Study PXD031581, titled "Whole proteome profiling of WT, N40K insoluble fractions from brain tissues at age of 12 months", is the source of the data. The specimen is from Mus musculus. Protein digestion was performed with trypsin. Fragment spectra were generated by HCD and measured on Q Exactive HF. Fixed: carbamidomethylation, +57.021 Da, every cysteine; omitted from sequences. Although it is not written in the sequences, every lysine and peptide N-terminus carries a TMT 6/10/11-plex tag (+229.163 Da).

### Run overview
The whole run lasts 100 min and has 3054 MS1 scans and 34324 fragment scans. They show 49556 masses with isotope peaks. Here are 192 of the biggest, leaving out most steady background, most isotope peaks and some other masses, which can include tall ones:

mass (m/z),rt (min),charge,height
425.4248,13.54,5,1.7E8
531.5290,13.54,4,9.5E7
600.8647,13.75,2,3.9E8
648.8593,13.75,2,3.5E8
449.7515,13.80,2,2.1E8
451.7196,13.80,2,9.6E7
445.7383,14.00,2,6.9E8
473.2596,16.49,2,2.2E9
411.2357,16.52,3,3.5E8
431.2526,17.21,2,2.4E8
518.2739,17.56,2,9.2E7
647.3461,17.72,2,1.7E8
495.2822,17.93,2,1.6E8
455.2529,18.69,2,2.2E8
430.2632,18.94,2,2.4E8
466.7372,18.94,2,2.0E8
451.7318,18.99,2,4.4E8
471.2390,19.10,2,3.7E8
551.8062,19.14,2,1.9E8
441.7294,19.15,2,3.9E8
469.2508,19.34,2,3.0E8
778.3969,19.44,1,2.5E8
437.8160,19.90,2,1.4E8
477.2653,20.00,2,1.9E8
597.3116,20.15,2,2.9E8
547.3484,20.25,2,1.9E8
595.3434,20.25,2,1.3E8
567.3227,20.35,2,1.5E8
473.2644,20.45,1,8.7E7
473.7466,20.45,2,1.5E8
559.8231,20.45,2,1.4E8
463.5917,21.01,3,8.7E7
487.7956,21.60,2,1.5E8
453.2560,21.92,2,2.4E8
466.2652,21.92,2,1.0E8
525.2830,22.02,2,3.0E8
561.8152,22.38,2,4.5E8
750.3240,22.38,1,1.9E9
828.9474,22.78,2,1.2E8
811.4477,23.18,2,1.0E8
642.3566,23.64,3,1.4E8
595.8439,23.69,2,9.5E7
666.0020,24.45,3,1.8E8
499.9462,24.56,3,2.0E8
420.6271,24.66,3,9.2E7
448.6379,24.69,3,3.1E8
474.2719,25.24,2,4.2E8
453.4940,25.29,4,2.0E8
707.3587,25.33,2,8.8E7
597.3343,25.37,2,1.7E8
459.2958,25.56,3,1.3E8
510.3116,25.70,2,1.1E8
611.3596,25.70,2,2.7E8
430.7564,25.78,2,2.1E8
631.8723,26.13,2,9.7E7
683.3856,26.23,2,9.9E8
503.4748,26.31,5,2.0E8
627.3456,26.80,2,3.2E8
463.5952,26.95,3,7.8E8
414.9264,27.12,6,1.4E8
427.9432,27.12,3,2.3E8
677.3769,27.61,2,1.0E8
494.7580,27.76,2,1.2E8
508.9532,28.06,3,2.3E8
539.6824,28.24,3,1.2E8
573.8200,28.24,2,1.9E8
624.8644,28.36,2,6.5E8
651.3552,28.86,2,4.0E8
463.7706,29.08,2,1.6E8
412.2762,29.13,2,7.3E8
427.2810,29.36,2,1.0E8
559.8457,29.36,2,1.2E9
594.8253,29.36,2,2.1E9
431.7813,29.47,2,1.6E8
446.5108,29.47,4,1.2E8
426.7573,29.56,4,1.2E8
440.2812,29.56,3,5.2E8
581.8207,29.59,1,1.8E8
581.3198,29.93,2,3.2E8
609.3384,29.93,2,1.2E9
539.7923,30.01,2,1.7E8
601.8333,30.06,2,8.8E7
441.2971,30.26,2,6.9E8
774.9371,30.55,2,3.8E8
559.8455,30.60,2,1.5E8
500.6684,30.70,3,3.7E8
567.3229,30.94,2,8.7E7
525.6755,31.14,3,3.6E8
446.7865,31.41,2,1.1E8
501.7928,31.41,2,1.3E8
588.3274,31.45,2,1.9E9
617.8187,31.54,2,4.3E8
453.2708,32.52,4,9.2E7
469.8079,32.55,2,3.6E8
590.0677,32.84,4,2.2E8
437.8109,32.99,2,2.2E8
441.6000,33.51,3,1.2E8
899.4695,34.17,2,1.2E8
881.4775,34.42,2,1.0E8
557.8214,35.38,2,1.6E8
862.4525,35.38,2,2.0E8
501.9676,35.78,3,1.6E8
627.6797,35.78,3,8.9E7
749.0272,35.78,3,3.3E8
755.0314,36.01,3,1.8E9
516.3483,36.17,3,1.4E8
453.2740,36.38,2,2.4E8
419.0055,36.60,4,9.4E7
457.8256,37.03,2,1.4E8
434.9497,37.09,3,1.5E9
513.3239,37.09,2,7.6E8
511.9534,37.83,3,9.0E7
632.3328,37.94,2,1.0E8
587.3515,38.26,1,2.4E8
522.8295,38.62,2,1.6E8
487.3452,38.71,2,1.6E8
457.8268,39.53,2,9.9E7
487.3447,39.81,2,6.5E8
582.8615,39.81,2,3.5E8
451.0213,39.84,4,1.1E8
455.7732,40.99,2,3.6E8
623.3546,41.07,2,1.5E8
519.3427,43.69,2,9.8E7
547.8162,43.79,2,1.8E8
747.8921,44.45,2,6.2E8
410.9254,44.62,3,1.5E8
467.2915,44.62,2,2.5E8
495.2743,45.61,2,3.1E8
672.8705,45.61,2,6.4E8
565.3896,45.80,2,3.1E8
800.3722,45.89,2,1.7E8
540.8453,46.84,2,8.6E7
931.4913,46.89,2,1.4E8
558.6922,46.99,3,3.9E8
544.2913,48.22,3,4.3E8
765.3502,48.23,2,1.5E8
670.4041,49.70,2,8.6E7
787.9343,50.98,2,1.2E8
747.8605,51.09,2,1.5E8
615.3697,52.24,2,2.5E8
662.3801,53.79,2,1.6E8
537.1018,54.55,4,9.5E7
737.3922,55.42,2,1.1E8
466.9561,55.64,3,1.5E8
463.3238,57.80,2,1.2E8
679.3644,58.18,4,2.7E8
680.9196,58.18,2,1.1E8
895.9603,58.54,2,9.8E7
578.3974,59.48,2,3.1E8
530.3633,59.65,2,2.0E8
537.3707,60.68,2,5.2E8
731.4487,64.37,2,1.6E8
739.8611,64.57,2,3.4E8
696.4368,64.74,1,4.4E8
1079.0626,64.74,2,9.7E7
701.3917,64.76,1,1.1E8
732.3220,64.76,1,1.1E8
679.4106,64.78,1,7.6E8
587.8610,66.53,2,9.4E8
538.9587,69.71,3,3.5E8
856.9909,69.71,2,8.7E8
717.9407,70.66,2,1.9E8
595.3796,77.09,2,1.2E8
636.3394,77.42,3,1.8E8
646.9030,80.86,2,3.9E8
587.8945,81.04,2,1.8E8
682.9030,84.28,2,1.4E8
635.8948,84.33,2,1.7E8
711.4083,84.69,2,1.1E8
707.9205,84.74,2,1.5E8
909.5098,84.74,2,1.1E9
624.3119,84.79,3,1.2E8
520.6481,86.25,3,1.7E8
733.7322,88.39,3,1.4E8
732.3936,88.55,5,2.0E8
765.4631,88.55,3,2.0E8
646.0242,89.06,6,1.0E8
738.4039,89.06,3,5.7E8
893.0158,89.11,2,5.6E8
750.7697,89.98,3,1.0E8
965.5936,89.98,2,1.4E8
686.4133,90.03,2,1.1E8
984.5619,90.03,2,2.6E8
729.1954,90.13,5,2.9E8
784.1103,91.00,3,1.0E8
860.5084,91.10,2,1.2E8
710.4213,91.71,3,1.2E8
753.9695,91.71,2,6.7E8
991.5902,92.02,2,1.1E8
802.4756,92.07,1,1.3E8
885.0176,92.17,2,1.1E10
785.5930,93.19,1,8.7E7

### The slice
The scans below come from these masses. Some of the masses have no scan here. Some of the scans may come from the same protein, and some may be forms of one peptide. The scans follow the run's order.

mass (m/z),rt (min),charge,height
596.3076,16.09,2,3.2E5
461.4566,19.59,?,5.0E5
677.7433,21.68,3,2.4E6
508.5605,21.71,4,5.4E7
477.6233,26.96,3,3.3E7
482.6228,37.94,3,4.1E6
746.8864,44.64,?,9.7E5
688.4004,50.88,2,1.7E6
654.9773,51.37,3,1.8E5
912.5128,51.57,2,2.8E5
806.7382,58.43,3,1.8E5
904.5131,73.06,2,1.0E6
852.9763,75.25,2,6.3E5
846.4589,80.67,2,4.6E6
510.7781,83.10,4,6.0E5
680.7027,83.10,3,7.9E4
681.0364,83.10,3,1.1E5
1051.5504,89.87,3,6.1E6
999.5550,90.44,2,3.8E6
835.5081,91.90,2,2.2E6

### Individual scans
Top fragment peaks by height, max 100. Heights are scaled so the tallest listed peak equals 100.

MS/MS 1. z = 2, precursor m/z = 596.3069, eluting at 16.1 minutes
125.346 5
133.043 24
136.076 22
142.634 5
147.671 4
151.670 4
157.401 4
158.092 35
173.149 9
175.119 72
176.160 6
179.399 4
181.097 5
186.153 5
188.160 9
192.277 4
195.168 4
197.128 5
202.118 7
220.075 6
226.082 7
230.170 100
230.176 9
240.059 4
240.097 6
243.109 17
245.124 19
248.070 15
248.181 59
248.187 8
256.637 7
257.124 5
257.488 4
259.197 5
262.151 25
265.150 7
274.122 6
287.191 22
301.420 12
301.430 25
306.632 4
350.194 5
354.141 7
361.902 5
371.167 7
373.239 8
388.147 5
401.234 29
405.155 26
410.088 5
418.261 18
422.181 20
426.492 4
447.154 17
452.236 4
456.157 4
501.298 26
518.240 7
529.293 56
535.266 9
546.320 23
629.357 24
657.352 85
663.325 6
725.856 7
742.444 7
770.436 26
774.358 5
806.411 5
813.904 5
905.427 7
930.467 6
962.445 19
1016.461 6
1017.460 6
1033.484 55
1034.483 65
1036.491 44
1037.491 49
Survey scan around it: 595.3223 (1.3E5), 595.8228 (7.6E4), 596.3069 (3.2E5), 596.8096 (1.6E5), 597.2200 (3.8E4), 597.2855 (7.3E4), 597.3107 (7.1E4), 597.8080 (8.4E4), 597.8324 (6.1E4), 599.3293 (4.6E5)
Peak annotations: {"175.119": "y1 +R", "262.151": "y2 +S", "422.181": "y3 +C", "535.266": "y4 +L", "663.325": "y5 +Q", "905.427": "y7 +NQ", "287.191": "b1 +G", "401.234": "b2 +N", "529.293": "b3 +Q", "657.352": "b4 +Q", "770.436": "b5 +L", "930.467": "b6 +C", "158.092": "y1-NH3", "245.124": "y2-NH3", "405.155": "y3-NH3", "518.240": "y4-NH3", "774.358": "y6-NH3", "259.197": "a1", "373.239": "a2", "501.298": "a3", "629.357": "a4", "742.444": "a5", "371.167": "internal NQQ", "133.043": "immonium C(cam)", "230.170": "intact tag"}
Assignment: GNQQLCSR
Match confidence: 0.99

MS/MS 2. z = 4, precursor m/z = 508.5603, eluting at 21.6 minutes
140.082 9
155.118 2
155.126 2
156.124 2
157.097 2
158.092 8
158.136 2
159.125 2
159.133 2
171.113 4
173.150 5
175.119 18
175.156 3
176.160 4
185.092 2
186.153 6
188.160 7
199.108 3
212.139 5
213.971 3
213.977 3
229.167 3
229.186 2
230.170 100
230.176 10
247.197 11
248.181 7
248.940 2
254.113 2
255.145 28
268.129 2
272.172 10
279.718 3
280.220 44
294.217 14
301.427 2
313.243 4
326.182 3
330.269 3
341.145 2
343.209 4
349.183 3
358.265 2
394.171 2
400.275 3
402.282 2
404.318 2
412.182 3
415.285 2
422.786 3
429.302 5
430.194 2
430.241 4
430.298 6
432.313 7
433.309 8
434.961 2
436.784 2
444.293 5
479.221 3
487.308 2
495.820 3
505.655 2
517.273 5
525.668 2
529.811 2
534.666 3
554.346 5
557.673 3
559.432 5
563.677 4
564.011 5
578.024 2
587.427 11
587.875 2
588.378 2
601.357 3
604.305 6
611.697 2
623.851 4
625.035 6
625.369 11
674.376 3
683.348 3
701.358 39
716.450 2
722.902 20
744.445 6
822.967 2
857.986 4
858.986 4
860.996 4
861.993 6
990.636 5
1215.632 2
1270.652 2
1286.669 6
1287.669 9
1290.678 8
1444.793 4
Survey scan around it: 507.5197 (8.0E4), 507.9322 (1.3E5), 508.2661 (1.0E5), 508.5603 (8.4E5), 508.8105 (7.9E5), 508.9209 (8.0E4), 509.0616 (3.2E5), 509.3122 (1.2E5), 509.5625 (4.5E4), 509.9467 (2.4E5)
Peak annotations: {"175.119": "y1 +R", "272.172": "y2 +P", "343.209": "y3 +A", "430.241": "y4 +S", "517.273": "y5 +S", "604.305": "y6 +S", "701.358": "y7 +P", "529.811": "y8^2 +K", "623.851": "y10^2 +ST", "674.376": "y11^2 +T", "1444.793": "y12 +P", "722.902": "y12^2", "587.427": "b1 +K", "294.217": "b1^2", "436.784": "b4^2 +PTS", "487.308": "b5^2 +T", "444.293": "b6^3 +K", "505.655": "b8^3 +PS", "534.666": "b9^3 +S", "563.677": "b10^3 +S", "158.092": "y1-NH3", "255.145": "y2-NH3", "326.182": "y3-NH3", "683.348": "y7-H2O", "559.432": "a1", "430.194": "internal PSSSA", "744.445": "internal PTSTK", "230.170": "intact tag", "564.011": "b10^3 iso1"}
Assignment: KPTSTKPSSSAPR
Match confidence: 0.99

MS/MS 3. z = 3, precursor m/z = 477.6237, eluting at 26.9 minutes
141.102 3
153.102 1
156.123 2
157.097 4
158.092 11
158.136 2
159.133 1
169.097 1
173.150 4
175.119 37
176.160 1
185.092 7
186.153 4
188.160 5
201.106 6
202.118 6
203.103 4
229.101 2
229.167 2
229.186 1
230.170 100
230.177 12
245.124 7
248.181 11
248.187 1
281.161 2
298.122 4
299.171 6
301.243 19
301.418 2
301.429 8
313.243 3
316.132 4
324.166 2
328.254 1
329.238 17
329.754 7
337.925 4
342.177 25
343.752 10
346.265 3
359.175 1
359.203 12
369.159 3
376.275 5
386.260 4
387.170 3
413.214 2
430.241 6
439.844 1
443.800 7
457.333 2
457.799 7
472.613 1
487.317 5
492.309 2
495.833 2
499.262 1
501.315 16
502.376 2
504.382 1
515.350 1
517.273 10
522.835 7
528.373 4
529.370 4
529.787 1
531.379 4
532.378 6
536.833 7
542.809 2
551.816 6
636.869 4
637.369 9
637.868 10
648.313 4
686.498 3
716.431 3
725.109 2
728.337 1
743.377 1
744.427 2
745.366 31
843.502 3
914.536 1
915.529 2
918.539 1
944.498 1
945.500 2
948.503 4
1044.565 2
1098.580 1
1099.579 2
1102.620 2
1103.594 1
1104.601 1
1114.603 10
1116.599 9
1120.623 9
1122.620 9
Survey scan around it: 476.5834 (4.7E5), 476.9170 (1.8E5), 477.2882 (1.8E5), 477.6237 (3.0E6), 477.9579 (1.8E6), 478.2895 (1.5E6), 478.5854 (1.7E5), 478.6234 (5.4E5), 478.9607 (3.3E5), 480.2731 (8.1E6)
Peak annotations: {"175.119": "y1 +R", "359.203": "y3 +PS", "430.241": "y4 +A", "517.273": "y5 +S", "648.313": "y6 +M", "745.366": "y7 +P", "1102.620": "y8 +K", "551.816": "y8^2", "329.238": "b1 +V", "686.498": "b2 +K", "343.752": "b2^2", "457.799": "b4^2 +PM", "501.315": "b5^2 +S", "536.833": "b6^2 +A", "158.092": "y1-NH3", "245.124": "y2-NH3", "342.177": "y3-NH3", "413.214": "y4-NH3", "499.262": "y5-H2O", "728.337": "y7-NH3", "542.809": "y8-H2O^2", "492.309": "b5-H2O^2", "301.243": "a1", "298.122": "internal PMS-H2O", "316.132": "internal PMS", "387.170": "internal PMSA", "230.170": "intact tag"}
Assignment: VKPMSAPSR
Match confidence: 0.99

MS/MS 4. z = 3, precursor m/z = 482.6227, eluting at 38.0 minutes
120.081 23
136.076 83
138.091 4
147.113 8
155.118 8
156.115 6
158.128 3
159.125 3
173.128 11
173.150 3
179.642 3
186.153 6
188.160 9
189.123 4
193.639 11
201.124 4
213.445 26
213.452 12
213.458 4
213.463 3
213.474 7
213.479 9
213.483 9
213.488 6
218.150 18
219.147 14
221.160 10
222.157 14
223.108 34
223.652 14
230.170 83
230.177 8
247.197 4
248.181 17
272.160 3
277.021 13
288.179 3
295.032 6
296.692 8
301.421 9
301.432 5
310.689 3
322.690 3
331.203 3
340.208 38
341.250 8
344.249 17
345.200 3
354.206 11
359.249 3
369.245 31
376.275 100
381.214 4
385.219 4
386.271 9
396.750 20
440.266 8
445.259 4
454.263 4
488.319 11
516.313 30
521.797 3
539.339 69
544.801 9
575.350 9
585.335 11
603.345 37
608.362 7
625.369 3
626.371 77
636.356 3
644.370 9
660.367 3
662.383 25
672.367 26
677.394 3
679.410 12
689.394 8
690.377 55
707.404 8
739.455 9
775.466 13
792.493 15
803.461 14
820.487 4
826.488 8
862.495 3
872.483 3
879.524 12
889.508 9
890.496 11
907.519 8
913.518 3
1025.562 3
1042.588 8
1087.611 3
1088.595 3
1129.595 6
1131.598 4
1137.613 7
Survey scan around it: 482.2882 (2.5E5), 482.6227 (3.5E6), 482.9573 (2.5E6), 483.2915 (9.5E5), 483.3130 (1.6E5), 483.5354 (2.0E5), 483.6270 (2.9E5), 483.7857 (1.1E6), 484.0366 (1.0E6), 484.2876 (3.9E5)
Peak annotations: {"376.275": "y1 +K", "539.339": "y2 +Y", "626.371": "y3 +S", "739.455": "y4 +L", "826.488": "y5 +S", "913.518": "y6 +S", "386.271": "b1 +R", "193.639": "b1^2", "310.689": "b3^2 +FS", "707.404": "b4 +S", "354.206": "b4^2", "820.487": "b5 +L", "907.519": "b6 +S", "454.263": "b6^2", "359.249": "y1-NH3", "608.362": "y3-H2O", "521.797": "y7-H2O^2", "516.313": "b2-NH3", "603.345": "b3-NH3", "689.394": "b4-H2O", "690.377": "b4-NH3", "345.200": "b4-H2O^2", "803.461": "b5-NH3", "889.508": "b6-H2O", "890.496": "b6-NH3", "445.259": "b6-H2O^2", "679.410": "a4", "792.493": "a5", "879.524": "a6", "173.128": "internal SL-CO", "201.124": "internal SL", "120.081": "immonium F", "136.076": "immonium Y", "230.170": "intact tag"}
Assignment: RFSSLSYK
Match confidence: 0.99

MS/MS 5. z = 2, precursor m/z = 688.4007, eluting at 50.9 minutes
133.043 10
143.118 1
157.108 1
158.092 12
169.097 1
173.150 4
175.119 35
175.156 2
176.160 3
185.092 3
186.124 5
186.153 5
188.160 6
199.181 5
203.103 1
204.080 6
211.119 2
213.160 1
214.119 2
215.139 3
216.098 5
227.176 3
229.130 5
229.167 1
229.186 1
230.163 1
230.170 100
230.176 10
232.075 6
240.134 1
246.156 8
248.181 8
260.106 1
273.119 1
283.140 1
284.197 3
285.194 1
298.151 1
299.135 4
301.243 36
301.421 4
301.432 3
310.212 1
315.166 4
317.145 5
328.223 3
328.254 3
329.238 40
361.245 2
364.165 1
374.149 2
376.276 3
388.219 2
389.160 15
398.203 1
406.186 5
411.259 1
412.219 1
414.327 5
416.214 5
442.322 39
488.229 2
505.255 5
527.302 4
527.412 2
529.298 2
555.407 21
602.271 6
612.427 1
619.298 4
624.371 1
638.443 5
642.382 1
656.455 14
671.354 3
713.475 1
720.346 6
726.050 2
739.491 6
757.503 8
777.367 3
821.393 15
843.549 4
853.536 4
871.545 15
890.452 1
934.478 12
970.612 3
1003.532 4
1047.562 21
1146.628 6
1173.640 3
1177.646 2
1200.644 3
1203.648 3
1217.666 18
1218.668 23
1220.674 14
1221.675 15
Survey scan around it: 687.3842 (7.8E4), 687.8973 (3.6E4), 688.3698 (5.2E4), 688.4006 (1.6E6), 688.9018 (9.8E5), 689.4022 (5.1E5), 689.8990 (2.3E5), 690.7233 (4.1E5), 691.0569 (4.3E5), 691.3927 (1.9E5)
Peak annotations: {"175.119": "y1 +R", "246.156": "y2 +A", "406.186": "y3 +C", "505.255": "y4 +V", "619.298": "y5 +N", "720.346": "y6 +T", "821.393": "y7 +T", "934.478": "y8 +I", "1047.562": "y9 +L", "329.238": "b1 +V", "442.322": "b2 +L", "555.407": "b3 +I", "656.455": "b4 +T", "757.503": "b5 +T", "871.545": "b6 +N", "970.612": "b7 +V", "157.108": "y1-H2O", "158.092": "y1-NH3", "229.130": "y2-NH3", "389.160": "y3-NH3", "488.229": "y4-NH3", "602.271": "y5-NH3", "638.443": "b4-H2O", "739.491": "b5-H2O", "853.536": "b6-H2O", "301.243": "a1", "414.327": "a2", "527.412": "a3", "843.549": "a6", "185.092": "internal TT-H2O", "186.124": "internal NV-CO", "199.181": "internal LI-CO", "203.103": "internal TT", "204.080": "internal CA-CO", "214.119": "internal NV", "215.139": "internal IT", "216.098": "internal TN", "227.176": "internal LI", "232.075": "internal CA", "260.106": "internal VC", "299.135": "internal TTN-H2O", "310.212": "internal LIT-H2O", "315.166": "internal TNV", "317.145": "internal TTN", "328.223": "internal LIT", "374.149": "internal NVC", "416.214": "internal TTNV", "133.043": "immonium C(cam)", "230.170": "intact tag"}
Assignment: VLITTNVCAR
Match confidence: 0.99

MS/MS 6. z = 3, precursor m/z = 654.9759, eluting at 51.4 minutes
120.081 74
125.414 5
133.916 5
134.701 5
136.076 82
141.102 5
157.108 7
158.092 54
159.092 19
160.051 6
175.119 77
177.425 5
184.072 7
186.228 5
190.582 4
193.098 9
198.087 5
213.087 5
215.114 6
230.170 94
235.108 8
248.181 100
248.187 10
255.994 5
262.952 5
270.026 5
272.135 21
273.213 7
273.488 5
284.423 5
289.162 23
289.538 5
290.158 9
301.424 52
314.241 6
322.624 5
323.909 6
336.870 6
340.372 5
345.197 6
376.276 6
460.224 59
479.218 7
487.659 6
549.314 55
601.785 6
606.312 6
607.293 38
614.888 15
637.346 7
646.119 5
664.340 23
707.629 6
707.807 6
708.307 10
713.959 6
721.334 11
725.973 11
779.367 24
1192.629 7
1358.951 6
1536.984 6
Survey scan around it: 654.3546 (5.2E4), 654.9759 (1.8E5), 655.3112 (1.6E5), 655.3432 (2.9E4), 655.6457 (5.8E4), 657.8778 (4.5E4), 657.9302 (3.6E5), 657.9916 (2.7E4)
Peak annotations: {"175.119": "y1 +R", "289.162": "y3 +GG", "549.314": "y5 +FL", "664.340": "y6 +D", "779.367": "y7 +D", "345.197": "b1 +D", "460.224": "b2 +D", "607.293": "b3 +F", "721.334": "b4 +N", "707.807": "b10^2", "157.108": "y1-H2O", "158.092": "y1-NH3", "215.114": "y2-NH3", "272.135": "y3-NH3", "120.081": "immonium F", "136.076": "immonium Y", "230.170": "intact tag", "708.307": "b10^2 iso1"}
Assignment: DDFNSGYRDDFLGGR
Match confidence: 0.99

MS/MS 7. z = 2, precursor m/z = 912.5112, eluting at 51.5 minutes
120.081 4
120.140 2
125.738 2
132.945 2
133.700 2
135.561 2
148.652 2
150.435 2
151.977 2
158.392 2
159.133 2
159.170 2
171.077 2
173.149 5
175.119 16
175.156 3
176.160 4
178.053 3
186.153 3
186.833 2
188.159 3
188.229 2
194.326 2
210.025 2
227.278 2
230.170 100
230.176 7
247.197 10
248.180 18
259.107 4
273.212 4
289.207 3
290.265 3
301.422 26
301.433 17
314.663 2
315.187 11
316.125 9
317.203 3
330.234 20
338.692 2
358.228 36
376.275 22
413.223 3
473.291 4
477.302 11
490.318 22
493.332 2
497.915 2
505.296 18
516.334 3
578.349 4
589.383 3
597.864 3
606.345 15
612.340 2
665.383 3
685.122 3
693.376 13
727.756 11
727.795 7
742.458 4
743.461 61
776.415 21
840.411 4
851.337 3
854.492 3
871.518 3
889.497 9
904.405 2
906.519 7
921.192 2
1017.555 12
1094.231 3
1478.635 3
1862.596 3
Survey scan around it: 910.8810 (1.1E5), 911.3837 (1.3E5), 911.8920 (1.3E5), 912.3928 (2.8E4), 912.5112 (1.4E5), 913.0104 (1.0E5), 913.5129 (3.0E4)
Peak annotations: {"376.275": "y1 +K", "490.318": "y2 +N", "589.383": "y3 +V", "743.461": "y5 +PG", "871.518": "y6 +Q", "358.228": "b1 +Q", "505.296": "b2 +F", "606.345": "b3 +T", "693.376": "b4 +S", "840.411": "b5 +M[+15.9949]", "473.291": "y2-NH3", "854.492": "y6-NH3", "776.415": "b5-CH4SO", "889.497": "b6-CH4SO", "1017.555": "b7-CH4SO", "330.234": "a1", "477.302": "a2", "578.349": "a3", "665.383": "a4", "120.081": "immonium F", "230.170": "intact tag"}
Assignment: QFTSM[+15.9949]LQPGVNK
Match confidence: 0.99

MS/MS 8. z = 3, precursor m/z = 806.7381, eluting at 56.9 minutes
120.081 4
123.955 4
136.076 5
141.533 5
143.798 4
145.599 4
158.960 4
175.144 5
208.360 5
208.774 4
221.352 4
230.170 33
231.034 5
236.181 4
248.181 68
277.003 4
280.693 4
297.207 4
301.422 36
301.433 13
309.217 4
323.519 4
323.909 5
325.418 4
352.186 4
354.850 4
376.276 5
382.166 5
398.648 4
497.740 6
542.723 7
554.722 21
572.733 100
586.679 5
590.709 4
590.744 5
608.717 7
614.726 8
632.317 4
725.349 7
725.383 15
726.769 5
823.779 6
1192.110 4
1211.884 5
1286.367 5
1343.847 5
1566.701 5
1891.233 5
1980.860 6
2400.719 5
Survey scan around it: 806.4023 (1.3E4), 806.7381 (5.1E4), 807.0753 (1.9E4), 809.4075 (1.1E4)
Peak annotations: -
Assignment: unassigned

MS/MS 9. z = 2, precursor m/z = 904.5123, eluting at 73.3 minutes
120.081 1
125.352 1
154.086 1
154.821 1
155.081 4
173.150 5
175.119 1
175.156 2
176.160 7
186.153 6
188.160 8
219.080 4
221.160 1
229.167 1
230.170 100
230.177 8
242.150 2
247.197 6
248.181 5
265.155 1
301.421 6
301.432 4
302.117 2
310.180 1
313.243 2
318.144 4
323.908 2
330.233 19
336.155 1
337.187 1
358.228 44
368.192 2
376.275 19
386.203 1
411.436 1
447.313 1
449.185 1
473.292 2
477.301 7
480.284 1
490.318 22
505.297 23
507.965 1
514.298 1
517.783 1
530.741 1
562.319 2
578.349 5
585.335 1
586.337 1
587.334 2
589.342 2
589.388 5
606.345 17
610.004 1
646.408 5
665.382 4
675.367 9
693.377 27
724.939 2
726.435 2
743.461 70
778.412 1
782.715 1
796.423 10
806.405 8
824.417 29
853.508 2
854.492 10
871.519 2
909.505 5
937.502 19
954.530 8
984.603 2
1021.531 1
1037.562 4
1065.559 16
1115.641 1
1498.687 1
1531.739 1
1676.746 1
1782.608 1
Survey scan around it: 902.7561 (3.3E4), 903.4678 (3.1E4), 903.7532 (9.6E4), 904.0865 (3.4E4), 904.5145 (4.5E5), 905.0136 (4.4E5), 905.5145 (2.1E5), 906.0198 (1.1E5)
Relative to scan 7, the neutral mass is about 16.00 Da lighter. Recurring here: scan 7's b2, b3, b4, y1, y2, y3, y5 and y6. Shifted by that mass: that scan's b5 to 824.417.
Peak annotations: {"376.275": "y1 +K", "490.318": "y2 +N", "589.388": "y3 +V", "646.408": "y4 +G", "743.461": "y5 +P", "871.519": "y6 +Q", "984.603": "y7 +L", "1115.641": "y8 +M", "358.228": "b1 +Q", "505.297": "b2 +F", "606.345": "b3 +T", "693.377": "b4 +S", "824.417": "b5 +M", "937.502": "b6 +L", "1065.559": "b7 +Q", "473.292": "y2-NH3", "726.435": "y5-NH3", "854.492": "y6-NH3", "675.367": "b4-H2O", "806.405": "b5-H2O", "330.233": "a1", "477.301": "a2", "578.349": "a3", "665.382": "a4", "796.423": "a5", "909.505": "a6", "1037.562": "a7", "155.081": "internal PG", "219.080": "internal SM", "242.150": "internal LQ", "318.144": "internal FTS-H2O", "336.155": "internal FTS", "368.192": "internal PGVN", "120.081": "immonium F", "230.170": "intact tag"}
Assignment: QFTSMLQPGVNK
Match confidence: 0.99

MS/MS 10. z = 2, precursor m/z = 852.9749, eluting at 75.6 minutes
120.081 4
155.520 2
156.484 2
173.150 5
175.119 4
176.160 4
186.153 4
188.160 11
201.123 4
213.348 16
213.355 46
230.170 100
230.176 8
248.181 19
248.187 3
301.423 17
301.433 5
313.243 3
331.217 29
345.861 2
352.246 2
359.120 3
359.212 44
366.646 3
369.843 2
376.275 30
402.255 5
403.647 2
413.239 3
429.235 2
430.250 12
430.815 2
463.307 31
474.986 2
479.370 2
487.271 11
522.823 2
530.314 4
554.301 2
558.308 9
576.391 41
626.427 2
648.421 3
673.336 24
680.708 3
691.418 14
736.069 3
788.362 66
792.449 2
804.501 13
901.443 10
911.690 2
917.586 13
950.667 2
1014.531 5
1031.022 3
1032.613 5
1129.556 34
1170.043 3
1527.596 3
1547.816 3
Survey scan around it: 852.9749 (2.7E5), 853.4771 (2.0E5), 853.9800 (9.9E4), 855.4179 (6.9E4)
Peak annotations: {"376.275": "y1 +K", "463.307": "y2 +S", "576.391": "y3 +I", "691.418": "y4 +D", "804.501": "y5 +L", "917.586": "y6 +I", "1032.613": "y7 +D", "359.212": "b1 +E", "430.250": "b2 +A", "487.271": "b3 +G", "558.308": "b4 +A", "673.336": "b5 +D", "788.362": "b6 +D", "901.443": "b7 +I", "1014.531": "b8 +L", "1129.556": "b9 +D", "331.217": "a1", "402.255": "a2", "530.314": "a4", "201.123": "internal IS", "359.120": "internal GADD", "429.235": "internal LDIS", "230.170": "intact tag"}
Assignment: EAGADDILDISK
Match confidence: 0.99

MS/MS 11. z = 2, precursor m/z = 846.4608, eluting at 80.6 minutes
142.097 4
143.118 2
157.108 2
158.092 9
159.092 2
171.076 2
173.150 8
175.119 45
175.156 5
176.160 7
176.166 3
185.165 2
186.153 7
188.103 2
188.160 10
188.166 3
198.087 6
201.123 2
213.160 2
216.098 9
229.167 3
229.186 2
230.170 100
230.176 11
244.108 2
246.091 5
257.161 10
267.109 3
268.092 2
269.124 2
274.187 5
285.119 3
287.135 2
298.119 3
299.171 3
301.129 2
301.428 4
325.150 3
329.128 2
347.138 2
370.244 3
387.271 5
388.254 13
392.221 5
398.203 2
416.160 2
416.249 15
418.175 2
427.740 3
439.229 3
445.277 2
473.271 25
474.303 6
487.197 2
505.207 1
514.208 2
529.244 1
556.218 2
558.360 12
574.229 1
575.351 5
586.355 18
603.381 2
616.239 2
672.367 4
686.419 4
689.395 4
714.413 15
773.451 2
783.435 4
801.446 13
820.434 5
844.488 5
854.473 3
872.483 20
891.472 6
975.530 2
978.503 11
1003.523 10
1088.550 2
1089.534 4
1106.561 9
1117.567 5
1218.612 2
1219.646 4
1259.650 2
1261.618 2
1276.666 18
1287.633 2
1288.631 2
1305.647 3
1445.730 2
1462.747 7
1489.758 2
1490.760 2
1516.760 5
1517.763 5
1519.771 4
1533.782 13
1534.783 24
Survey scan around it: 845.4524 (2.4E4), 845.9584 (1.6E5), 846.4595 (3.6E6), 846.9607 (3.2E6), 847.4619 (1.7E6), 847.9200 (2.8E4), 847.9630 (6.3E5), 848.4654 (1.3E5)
Peak annotations: {"175.119": "y1 +R", "274.187": "y2 +V", "387.271": "y3 +I", "474.303": "y4 +S", "575.351": "y5 +T", "689.395": "y6 +N", "820.434": "y7 +M", "891.472": "y8 +A", "978.503": "y9 +S", "1106.561": "y10 +Q", "1219.646": "y11 +I", "1276.666": "y12 +G", "416.249": "b1 +W", "473.271": "b2 +G", "586.355": "b3 +I", "714.413": "b4 +Q", "801.446": "b5 +S", "872.483": "b6 +A", "1003.523": "b7 +M", "1117.567": "b8 +N", "1218.612": "b9 +T", "1305.647": "b10 +S", "157.108": "y1-H2O", "158.092": "y1-NH3", "257.161": "y2-NH3", "370.244": "y3-NH3", "672.367": "y6-NH3", "1088.550": "y10-H2O", "1089.534": "y10-NH3", "1259.650": "y12-NH3", "783.435": "b5-H2O", "854.473": "b6-H2O", "1287.633": "b10-H2O", "388.254": "a1", "445.277": "a2", "558.360": "a3", "686.419": "a4", "773.451": "a5", "844.488": "a6", "975.530": "a7", "185.165": "internal IV-CO", "188.103": "internal QS-CO", "198.087": "internal QS-H2O", "201.123": "internal SI", "213.160": "internal IV", "216.098": "internal QS", "246.091": "internal MN", "269.124": "internal QSA-H2O", "287.135": "internal QSA", "299.171": "internal GIQ", "329.128": "internal MNT-H2O", "347.138": "internal MNT", "418.175": "internal QSAM", "159.092": "immonium W", "230.170": "intact tag", "1288.631": "b10-H2O iso1"}
Assignment: WGIQSAMNTSIVR
Match confidence: 0.99

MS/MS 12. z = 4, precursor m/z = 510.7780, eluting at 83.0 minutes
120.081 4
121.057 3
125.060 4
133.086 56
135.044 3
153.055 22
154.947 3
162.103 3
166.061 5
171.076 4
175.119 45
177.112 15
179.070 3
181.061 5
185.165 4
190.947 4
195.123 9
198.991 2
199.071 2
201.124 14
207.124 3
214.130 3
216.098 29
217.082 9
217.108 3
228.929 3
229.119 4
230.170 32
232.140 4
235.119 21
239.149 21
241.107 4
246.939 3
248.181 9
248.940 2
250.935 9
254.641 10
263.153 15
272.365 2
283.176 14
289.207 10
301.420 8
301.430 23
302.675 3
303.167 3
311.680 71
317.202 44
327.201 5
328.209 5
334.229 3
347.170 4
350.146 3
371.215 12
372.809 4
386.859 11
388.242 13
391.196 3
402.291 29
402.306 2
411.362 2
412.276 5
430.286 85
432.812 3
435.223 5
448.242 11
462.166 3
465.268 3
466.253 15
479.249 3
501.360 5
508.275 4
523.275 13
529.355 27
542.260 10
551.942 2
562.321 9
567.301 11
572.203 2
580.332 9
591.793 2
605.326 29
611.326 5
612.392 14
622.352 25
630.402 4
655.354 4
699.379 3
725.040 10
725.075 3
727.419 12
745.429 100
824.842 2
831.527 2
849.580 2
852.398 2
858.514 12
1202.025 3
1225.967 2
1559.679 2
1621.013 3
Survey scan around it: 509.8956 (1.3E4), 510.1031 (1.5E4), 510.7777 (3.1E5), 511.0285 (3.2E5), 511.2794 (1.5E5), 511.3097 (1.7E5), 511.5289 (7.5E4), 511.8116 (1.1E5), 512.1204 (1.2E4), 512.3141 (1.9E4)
Peak annotations: {"175.119": "y1 +R", "388.242": "y3 +GR", "263.153": "y4^2 +H", "622.352": "y5 +P", "311.680": "y5^2", "542.260": "y9^2", "591.793": "y10^2 +V", "317.202": "b1 +S", "430.286": "b2 +I", "529.355": "b3 +V", "630.402": "b4 +T", "745.429": "b5 +D", "858.514": "b6 +L", "371.215": "y3-NH3", "508.275": "y4-NH3", "254.641": "y4-NH3^2", "605.326": "y5-NH3", "303.167": "y5-NH3^2", "412.276": "b2-H2O", "612.392": "b4-H2O", "727.419": "b5-H2O", "289.207": "a1", "402.291": "a2", "501.360": "a3", "199.071": "internal TD-H2O", "201.124": "internal VT", "207.124": "internal PH-CO", "214.130": "internal GR", "216.098": "internal SQ", "217.082": "internal TD", "229.119": "internal DL", "235.119": "internal PH", "350.146": "internal DPH", "448.242": "internal PHGR", "462.166": "internal SQMD", "230.170": "intact tag"}
Assignment: SIVTDLVSQMDPHGRR
Match confidence: 0.99

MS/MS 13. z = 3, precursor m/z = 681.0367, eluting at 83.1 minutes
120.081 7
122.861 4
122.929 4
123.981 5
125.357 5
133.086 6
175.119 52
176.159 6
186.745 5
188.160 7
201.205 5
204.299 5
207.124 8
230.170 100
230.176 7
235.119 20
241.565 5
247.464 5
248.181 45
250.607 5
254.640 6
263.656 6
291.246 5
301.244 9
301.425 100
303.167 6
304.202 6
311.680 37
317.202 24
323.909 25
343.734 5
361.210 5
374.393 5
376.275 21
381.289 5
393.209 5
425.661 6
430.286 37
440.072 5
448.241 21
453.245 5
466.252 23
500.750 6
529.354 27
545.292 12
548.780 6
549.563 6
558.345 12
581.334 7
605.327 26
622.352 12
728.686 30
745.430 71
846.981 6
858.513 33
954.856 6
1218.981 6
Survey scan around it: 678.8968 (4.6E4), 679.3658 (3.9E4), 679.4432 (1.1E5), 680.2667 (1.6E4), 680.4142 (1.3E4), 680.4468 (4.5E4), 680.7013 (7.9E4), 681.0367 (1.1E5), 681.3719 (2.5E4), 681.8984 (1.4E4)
Peak annotations: {"175.119": "y1 +R", "622.352": "y5", "311.680": "y5^2", "317.202": "b1 +S", "430.286": "b2 +I", "529.354": "b3 +V", "745.430": "b5 +TD", "858.513": "b6 +L", "254.640": "y4-NH3^2", "605.327": "y5-NH3", "303.167": "y5-NH3^2", "448.241": "internal PHGR", "230.170": "intact tag"}
Assignment: SIVTDLVSQMDPHGRR selected as M+1
Match confidence: 0.90

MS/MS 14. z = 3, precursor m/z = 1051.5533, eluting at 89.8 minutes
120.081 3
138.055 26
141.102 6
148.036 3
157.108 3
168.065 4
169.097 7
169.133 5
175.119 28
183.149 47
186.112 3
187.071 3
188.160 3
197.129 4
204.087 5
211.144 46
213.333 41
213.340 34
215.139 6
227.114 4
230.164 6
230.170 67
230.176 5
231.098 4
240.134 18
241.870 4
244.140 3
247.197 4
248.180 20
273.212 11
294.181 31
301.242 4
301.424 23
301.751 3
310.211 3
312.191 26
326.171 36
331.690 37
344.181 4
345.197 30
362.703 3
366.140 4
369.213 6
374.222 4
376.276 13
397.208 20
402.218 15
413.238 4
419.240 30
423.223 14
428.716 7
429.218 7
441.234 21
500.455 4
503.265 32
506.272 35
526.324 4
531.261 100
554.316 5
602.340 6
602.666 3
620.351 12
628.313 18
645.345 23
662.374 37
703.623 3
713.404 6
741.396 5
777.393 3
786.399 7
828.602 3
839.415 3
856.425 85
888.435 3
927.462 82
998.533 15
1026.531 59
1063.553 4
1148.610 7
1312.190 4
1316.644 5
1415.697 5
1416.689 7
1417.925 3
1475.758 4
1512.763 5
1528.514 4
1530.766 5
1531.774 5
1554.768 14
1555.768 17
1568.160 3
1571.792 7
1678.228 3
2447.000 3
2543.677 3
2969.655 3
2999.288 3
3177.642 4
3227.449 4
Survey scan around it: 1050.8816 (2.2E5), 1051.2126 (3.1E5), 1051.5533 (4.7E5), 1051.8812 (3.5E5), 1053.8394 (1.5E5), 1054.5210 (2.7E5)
Peak annotations: {"175.119": "y1 +R", "419.240": "y3 +PF", "662.374": "y5 +SR", "331.690": "y5^2", "777.393": "y6 +D", "1571.792": "y15", "786.399": "y15^2", "345.197": "b1 +D", "402.218": "b2 +G", "531.261": "b3 +E", "628.313": "b4 +P", "741.396": "b5 +I", "856.425": "b6 +D", "927.462": "b7 +A", "1026.531": "b8 +V", "157.108": "y1-H2O", "645.345": "y5-NH3", "888.435": "y7-NH3", "1554.768": "y15-NH3", "374.222": "a2", "503.265": "a3", "713.404": "a5", "998.533": "a8", "141.102": "internal PA-CO", "169.097": "internal PA", "169.133": "internal VP-CO", "183.149": "internal PI-CO", "187.071": "internal GE", "197.129": "internal VP", "211.144": "internal PI", "215.139": "internal LT", "231.098": "internal TE", "240.134": "internal PAA", "244.140": "internal SR", "294.181": "internal PLT-H2O", "310.211": "internal VPL", "312.191": "internal PLT", "326.171": "internal PID", "344.181": "internal LTE", "397.208": "internal GEPI", "441.234": "internal PLTE", "554.316": "internal PLTEL", "120.081": "immonium F", "230.170": "intact tag", "1555.768": "y15-NH3 iso1"}
Assignment: DGEPIDAVPLTELPAASSGPVQDSRPFR selected as M+2
Match confidence: 0.90

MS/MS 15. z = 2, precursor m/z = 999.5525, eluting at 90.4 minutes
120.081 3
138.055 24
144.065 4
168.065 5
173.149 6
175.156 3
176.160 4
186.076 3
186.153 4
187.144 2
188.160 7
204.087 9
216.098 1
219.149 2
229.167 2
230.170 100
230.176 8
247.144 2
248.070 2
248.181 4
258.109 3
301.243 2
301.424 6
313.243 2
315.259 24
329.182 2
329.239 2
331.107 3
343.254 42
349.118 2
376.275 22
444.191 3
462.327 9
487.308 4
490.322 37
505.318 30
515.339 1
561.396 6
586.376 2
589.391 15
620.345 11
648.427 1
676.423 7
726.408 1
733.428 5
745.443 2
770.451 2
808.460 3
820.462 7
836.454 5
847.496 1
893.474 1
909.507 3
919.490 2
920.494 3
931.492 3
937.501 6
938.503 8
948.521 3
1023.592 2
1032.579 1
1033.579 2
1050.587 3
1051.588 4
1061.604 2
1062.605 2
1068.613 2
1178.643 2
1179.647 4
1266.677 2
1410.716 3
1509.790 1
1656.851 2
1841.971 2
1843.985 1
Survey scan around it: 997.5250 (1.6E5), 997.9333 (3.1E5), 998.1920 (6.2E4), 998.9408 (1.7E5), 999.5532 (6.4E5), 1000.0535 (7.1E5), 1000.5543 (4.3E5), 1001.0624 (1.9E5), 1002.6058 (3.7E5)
Peak annotations: {"376.275": "y1 +K", "505.318": "y2 +E", "620.345": "y3 +D", "733.428": "y4 +I", "820.462": "y5 +S", "948.521": "y6 +Q", "1061.604": "y7 +I", "343.254": "b1 +L", "490.322": "b2 +F", "589.391": "b3 +V", "676.423": "b4 +S", "836.454": "b5 +C", "937.501": "b6 +T", "1050.587": "b7 +I", "1178.643": "b8 +Q", "487.308": "y2-H2O", "931.492": "y6-NH3", "919.490": "b6-H2O", "1032.579": "b7-H2O", "315.259": "a1", "462.327": "a2", "561.396": "a3", "648.427": "a4", "808.460": "a5", "909.507": "a6", "216.098": "internal QS", "219.149": "internal FV-CO", "247.144": "internal FV", "248.070": "internal SC", "329.182": "internal IQS", "331.107": "internal SCT-H2O", "349.118": "internal SCT", "120.081": "immonium F", "230.170": "intact tag", "1051.588": "b7 iso1", "1062.605": "y7 iso1"}
Assignment: LFVSCTIQSIDEK
Match confidence: 0.99

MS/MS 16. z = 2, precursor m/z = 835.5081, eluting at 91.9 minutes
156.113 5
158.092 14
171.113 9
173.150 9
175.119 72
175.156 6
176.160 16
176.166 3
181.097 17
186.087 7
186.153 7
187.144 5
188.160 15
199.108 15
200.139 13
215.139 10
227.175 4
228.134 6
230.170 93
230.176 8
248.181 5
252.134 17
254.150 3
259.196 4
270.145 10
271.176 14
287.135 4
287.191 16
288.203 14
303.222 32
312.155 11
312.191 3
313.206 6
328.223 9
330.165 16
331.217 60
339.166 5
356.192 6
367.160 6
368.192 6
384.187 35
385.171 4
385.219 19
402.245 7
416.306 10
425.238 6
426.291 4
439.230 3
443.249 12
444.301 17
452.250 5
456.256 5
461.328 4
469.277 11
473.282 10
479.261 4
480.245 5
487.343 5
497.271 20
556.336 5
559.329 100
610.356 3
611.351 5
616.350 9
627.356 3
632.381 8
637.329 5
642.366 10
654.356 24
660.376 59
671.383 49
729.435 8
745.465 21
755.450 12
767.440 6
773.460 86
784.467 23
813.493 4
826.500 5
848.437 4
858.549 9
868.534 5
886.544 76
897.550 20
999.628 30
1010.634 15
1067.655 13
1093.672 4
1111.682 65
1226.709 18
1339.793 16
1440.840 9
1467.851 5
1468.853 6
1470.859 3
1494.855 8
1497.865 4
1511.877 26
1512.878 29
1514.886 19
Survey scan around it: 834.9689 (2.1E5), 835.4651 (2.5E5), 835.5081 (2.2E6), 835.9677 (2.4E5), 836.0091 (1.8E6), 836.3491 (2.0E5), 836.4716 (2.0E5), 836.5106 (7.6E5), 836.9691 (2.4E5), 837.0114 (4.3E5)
Peak annotations: {"175.119": "y1 +R", "288.203": "y2 +I", "402.245": "y3 +N", "473.282": "y4 +A", "671.383": "y6 +PT", "784.467": "y7 +L", "897.550": "y8 +L", "1010.634": "y9 +L", "1111.682": "y10 +T", "1226.709": "y11 +D", "1339.793": "y12 +L", "331.217": "b1 +T", "444.301": "b2 +L", "559.329": "b3 +D", "660.376": "b4 +T", "773.460": "b5 +L", "886.544": "b6 +L", "999.628": "b7 +L", "158.092": "y1-NH3", "271.176": "y2-NH3", "385.219": "y3-NH3", "456.256": "y4-NH3", "654.356": "y6-NH3", "767.440": "y7-NH3", "1093.672": "y10-H2O", "426.291": "b2-H2O", "642.366": "b4-H2O", "755.450": "b5-H2O", "868.534": "b6-H2O", "303.222": "a1", "416.306": "a2", "632.381": "a4", "745.465": "a5", "858.549": "a6", "826.500": "parent-H2O^2", "171.113": "internal PT-CO", "181.097": "internal PT-H2O", "186.087": "internal AN", "187.144": "internal TL-CO", "199.108": "internal PT", "200.139": "internal NI-CO", "215.139": "internal TL", "227.175": "internal LL", "228.134": "internal NI", "252.134": "internal PTA-H2O", "270.145": "internal PTA", "287.135": "internal TAN", "312.155": "internal LDT-H2O", "312.191": "internal LPT", "328.223": "internal TLL", "330.165": "internal LDT", "384.187": "internal PTAN", "443.249": "internal LDTL", "497.271": "internal PTANI", "230.170": "intact tag"}
Assignment: TLDTLLLPTANIR
Match confidence: 0.99

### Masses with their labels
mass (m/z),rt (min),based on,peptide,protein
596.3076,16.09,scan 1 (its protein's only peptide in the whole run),GNQQLCSR,Fig4 (rests on one peptide)
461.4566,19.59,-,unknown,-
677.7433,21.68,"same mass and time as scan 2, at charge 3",KPTSTKPSSSAPR,Map4
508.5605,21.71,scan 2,KPTSTKPSSSAPR,Map4
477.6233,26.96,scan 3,VKPMSAPSR,Map4
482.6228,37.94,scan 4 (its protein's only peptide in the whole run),RFSSLSYK,Pag1 (rests on one peptide)
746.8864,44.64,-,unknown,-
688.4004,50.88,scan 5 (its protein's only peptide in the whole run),VLITTNVCAR,Ddx25 (rests on one peptide)
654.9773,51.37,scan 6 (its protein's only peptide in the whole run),DDFNSGYRDDFLGGR,Eif4h (rests on one peptide)
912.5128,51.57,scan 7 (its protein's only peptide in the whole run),QFTSM[+15.9949]LQPGVNK,Hcn1 (rests on one peptide)
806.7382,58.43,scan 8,unknown,-
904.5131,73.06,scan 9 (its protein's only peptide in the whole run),QFTSMLQPGVNK,Hcn1 (rests on one peptide)
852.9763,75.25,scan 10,EAGADDILDISK,Lrsam1
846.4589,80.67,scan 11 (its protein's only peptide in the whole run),WGIQSAMNTSIVR,Dnajc11 (rests on one peptide)
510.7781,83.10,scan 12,SIVTDLVSQMDPHGRR,Opa1
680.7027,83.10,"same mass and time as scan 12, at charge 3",SIVTDLVSQMDPHGRR,Opa1
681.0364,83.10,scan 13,SIVTDLVSQMDPHGRR selected as M+1,Opa1
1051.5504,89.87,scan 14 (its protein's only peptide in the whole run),DGEPIDAVPLTELPAASSGPVQDSRPFR selected as M+2,Igsf21 (rests on one peptide)
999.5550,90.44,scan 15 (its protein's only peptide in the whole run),LFVSCTIQSIDEK,Them4 (rests on one peptide)
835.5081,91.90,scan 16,TLDTLLLPTANIR,Iqgap2

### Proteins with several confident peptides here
- Scans 2 and 3: 2 peptides of Microtubule-associated protein 4 (Map4, P27546). These scans cover residues 862-870 and 880-892 of its 1125 residues.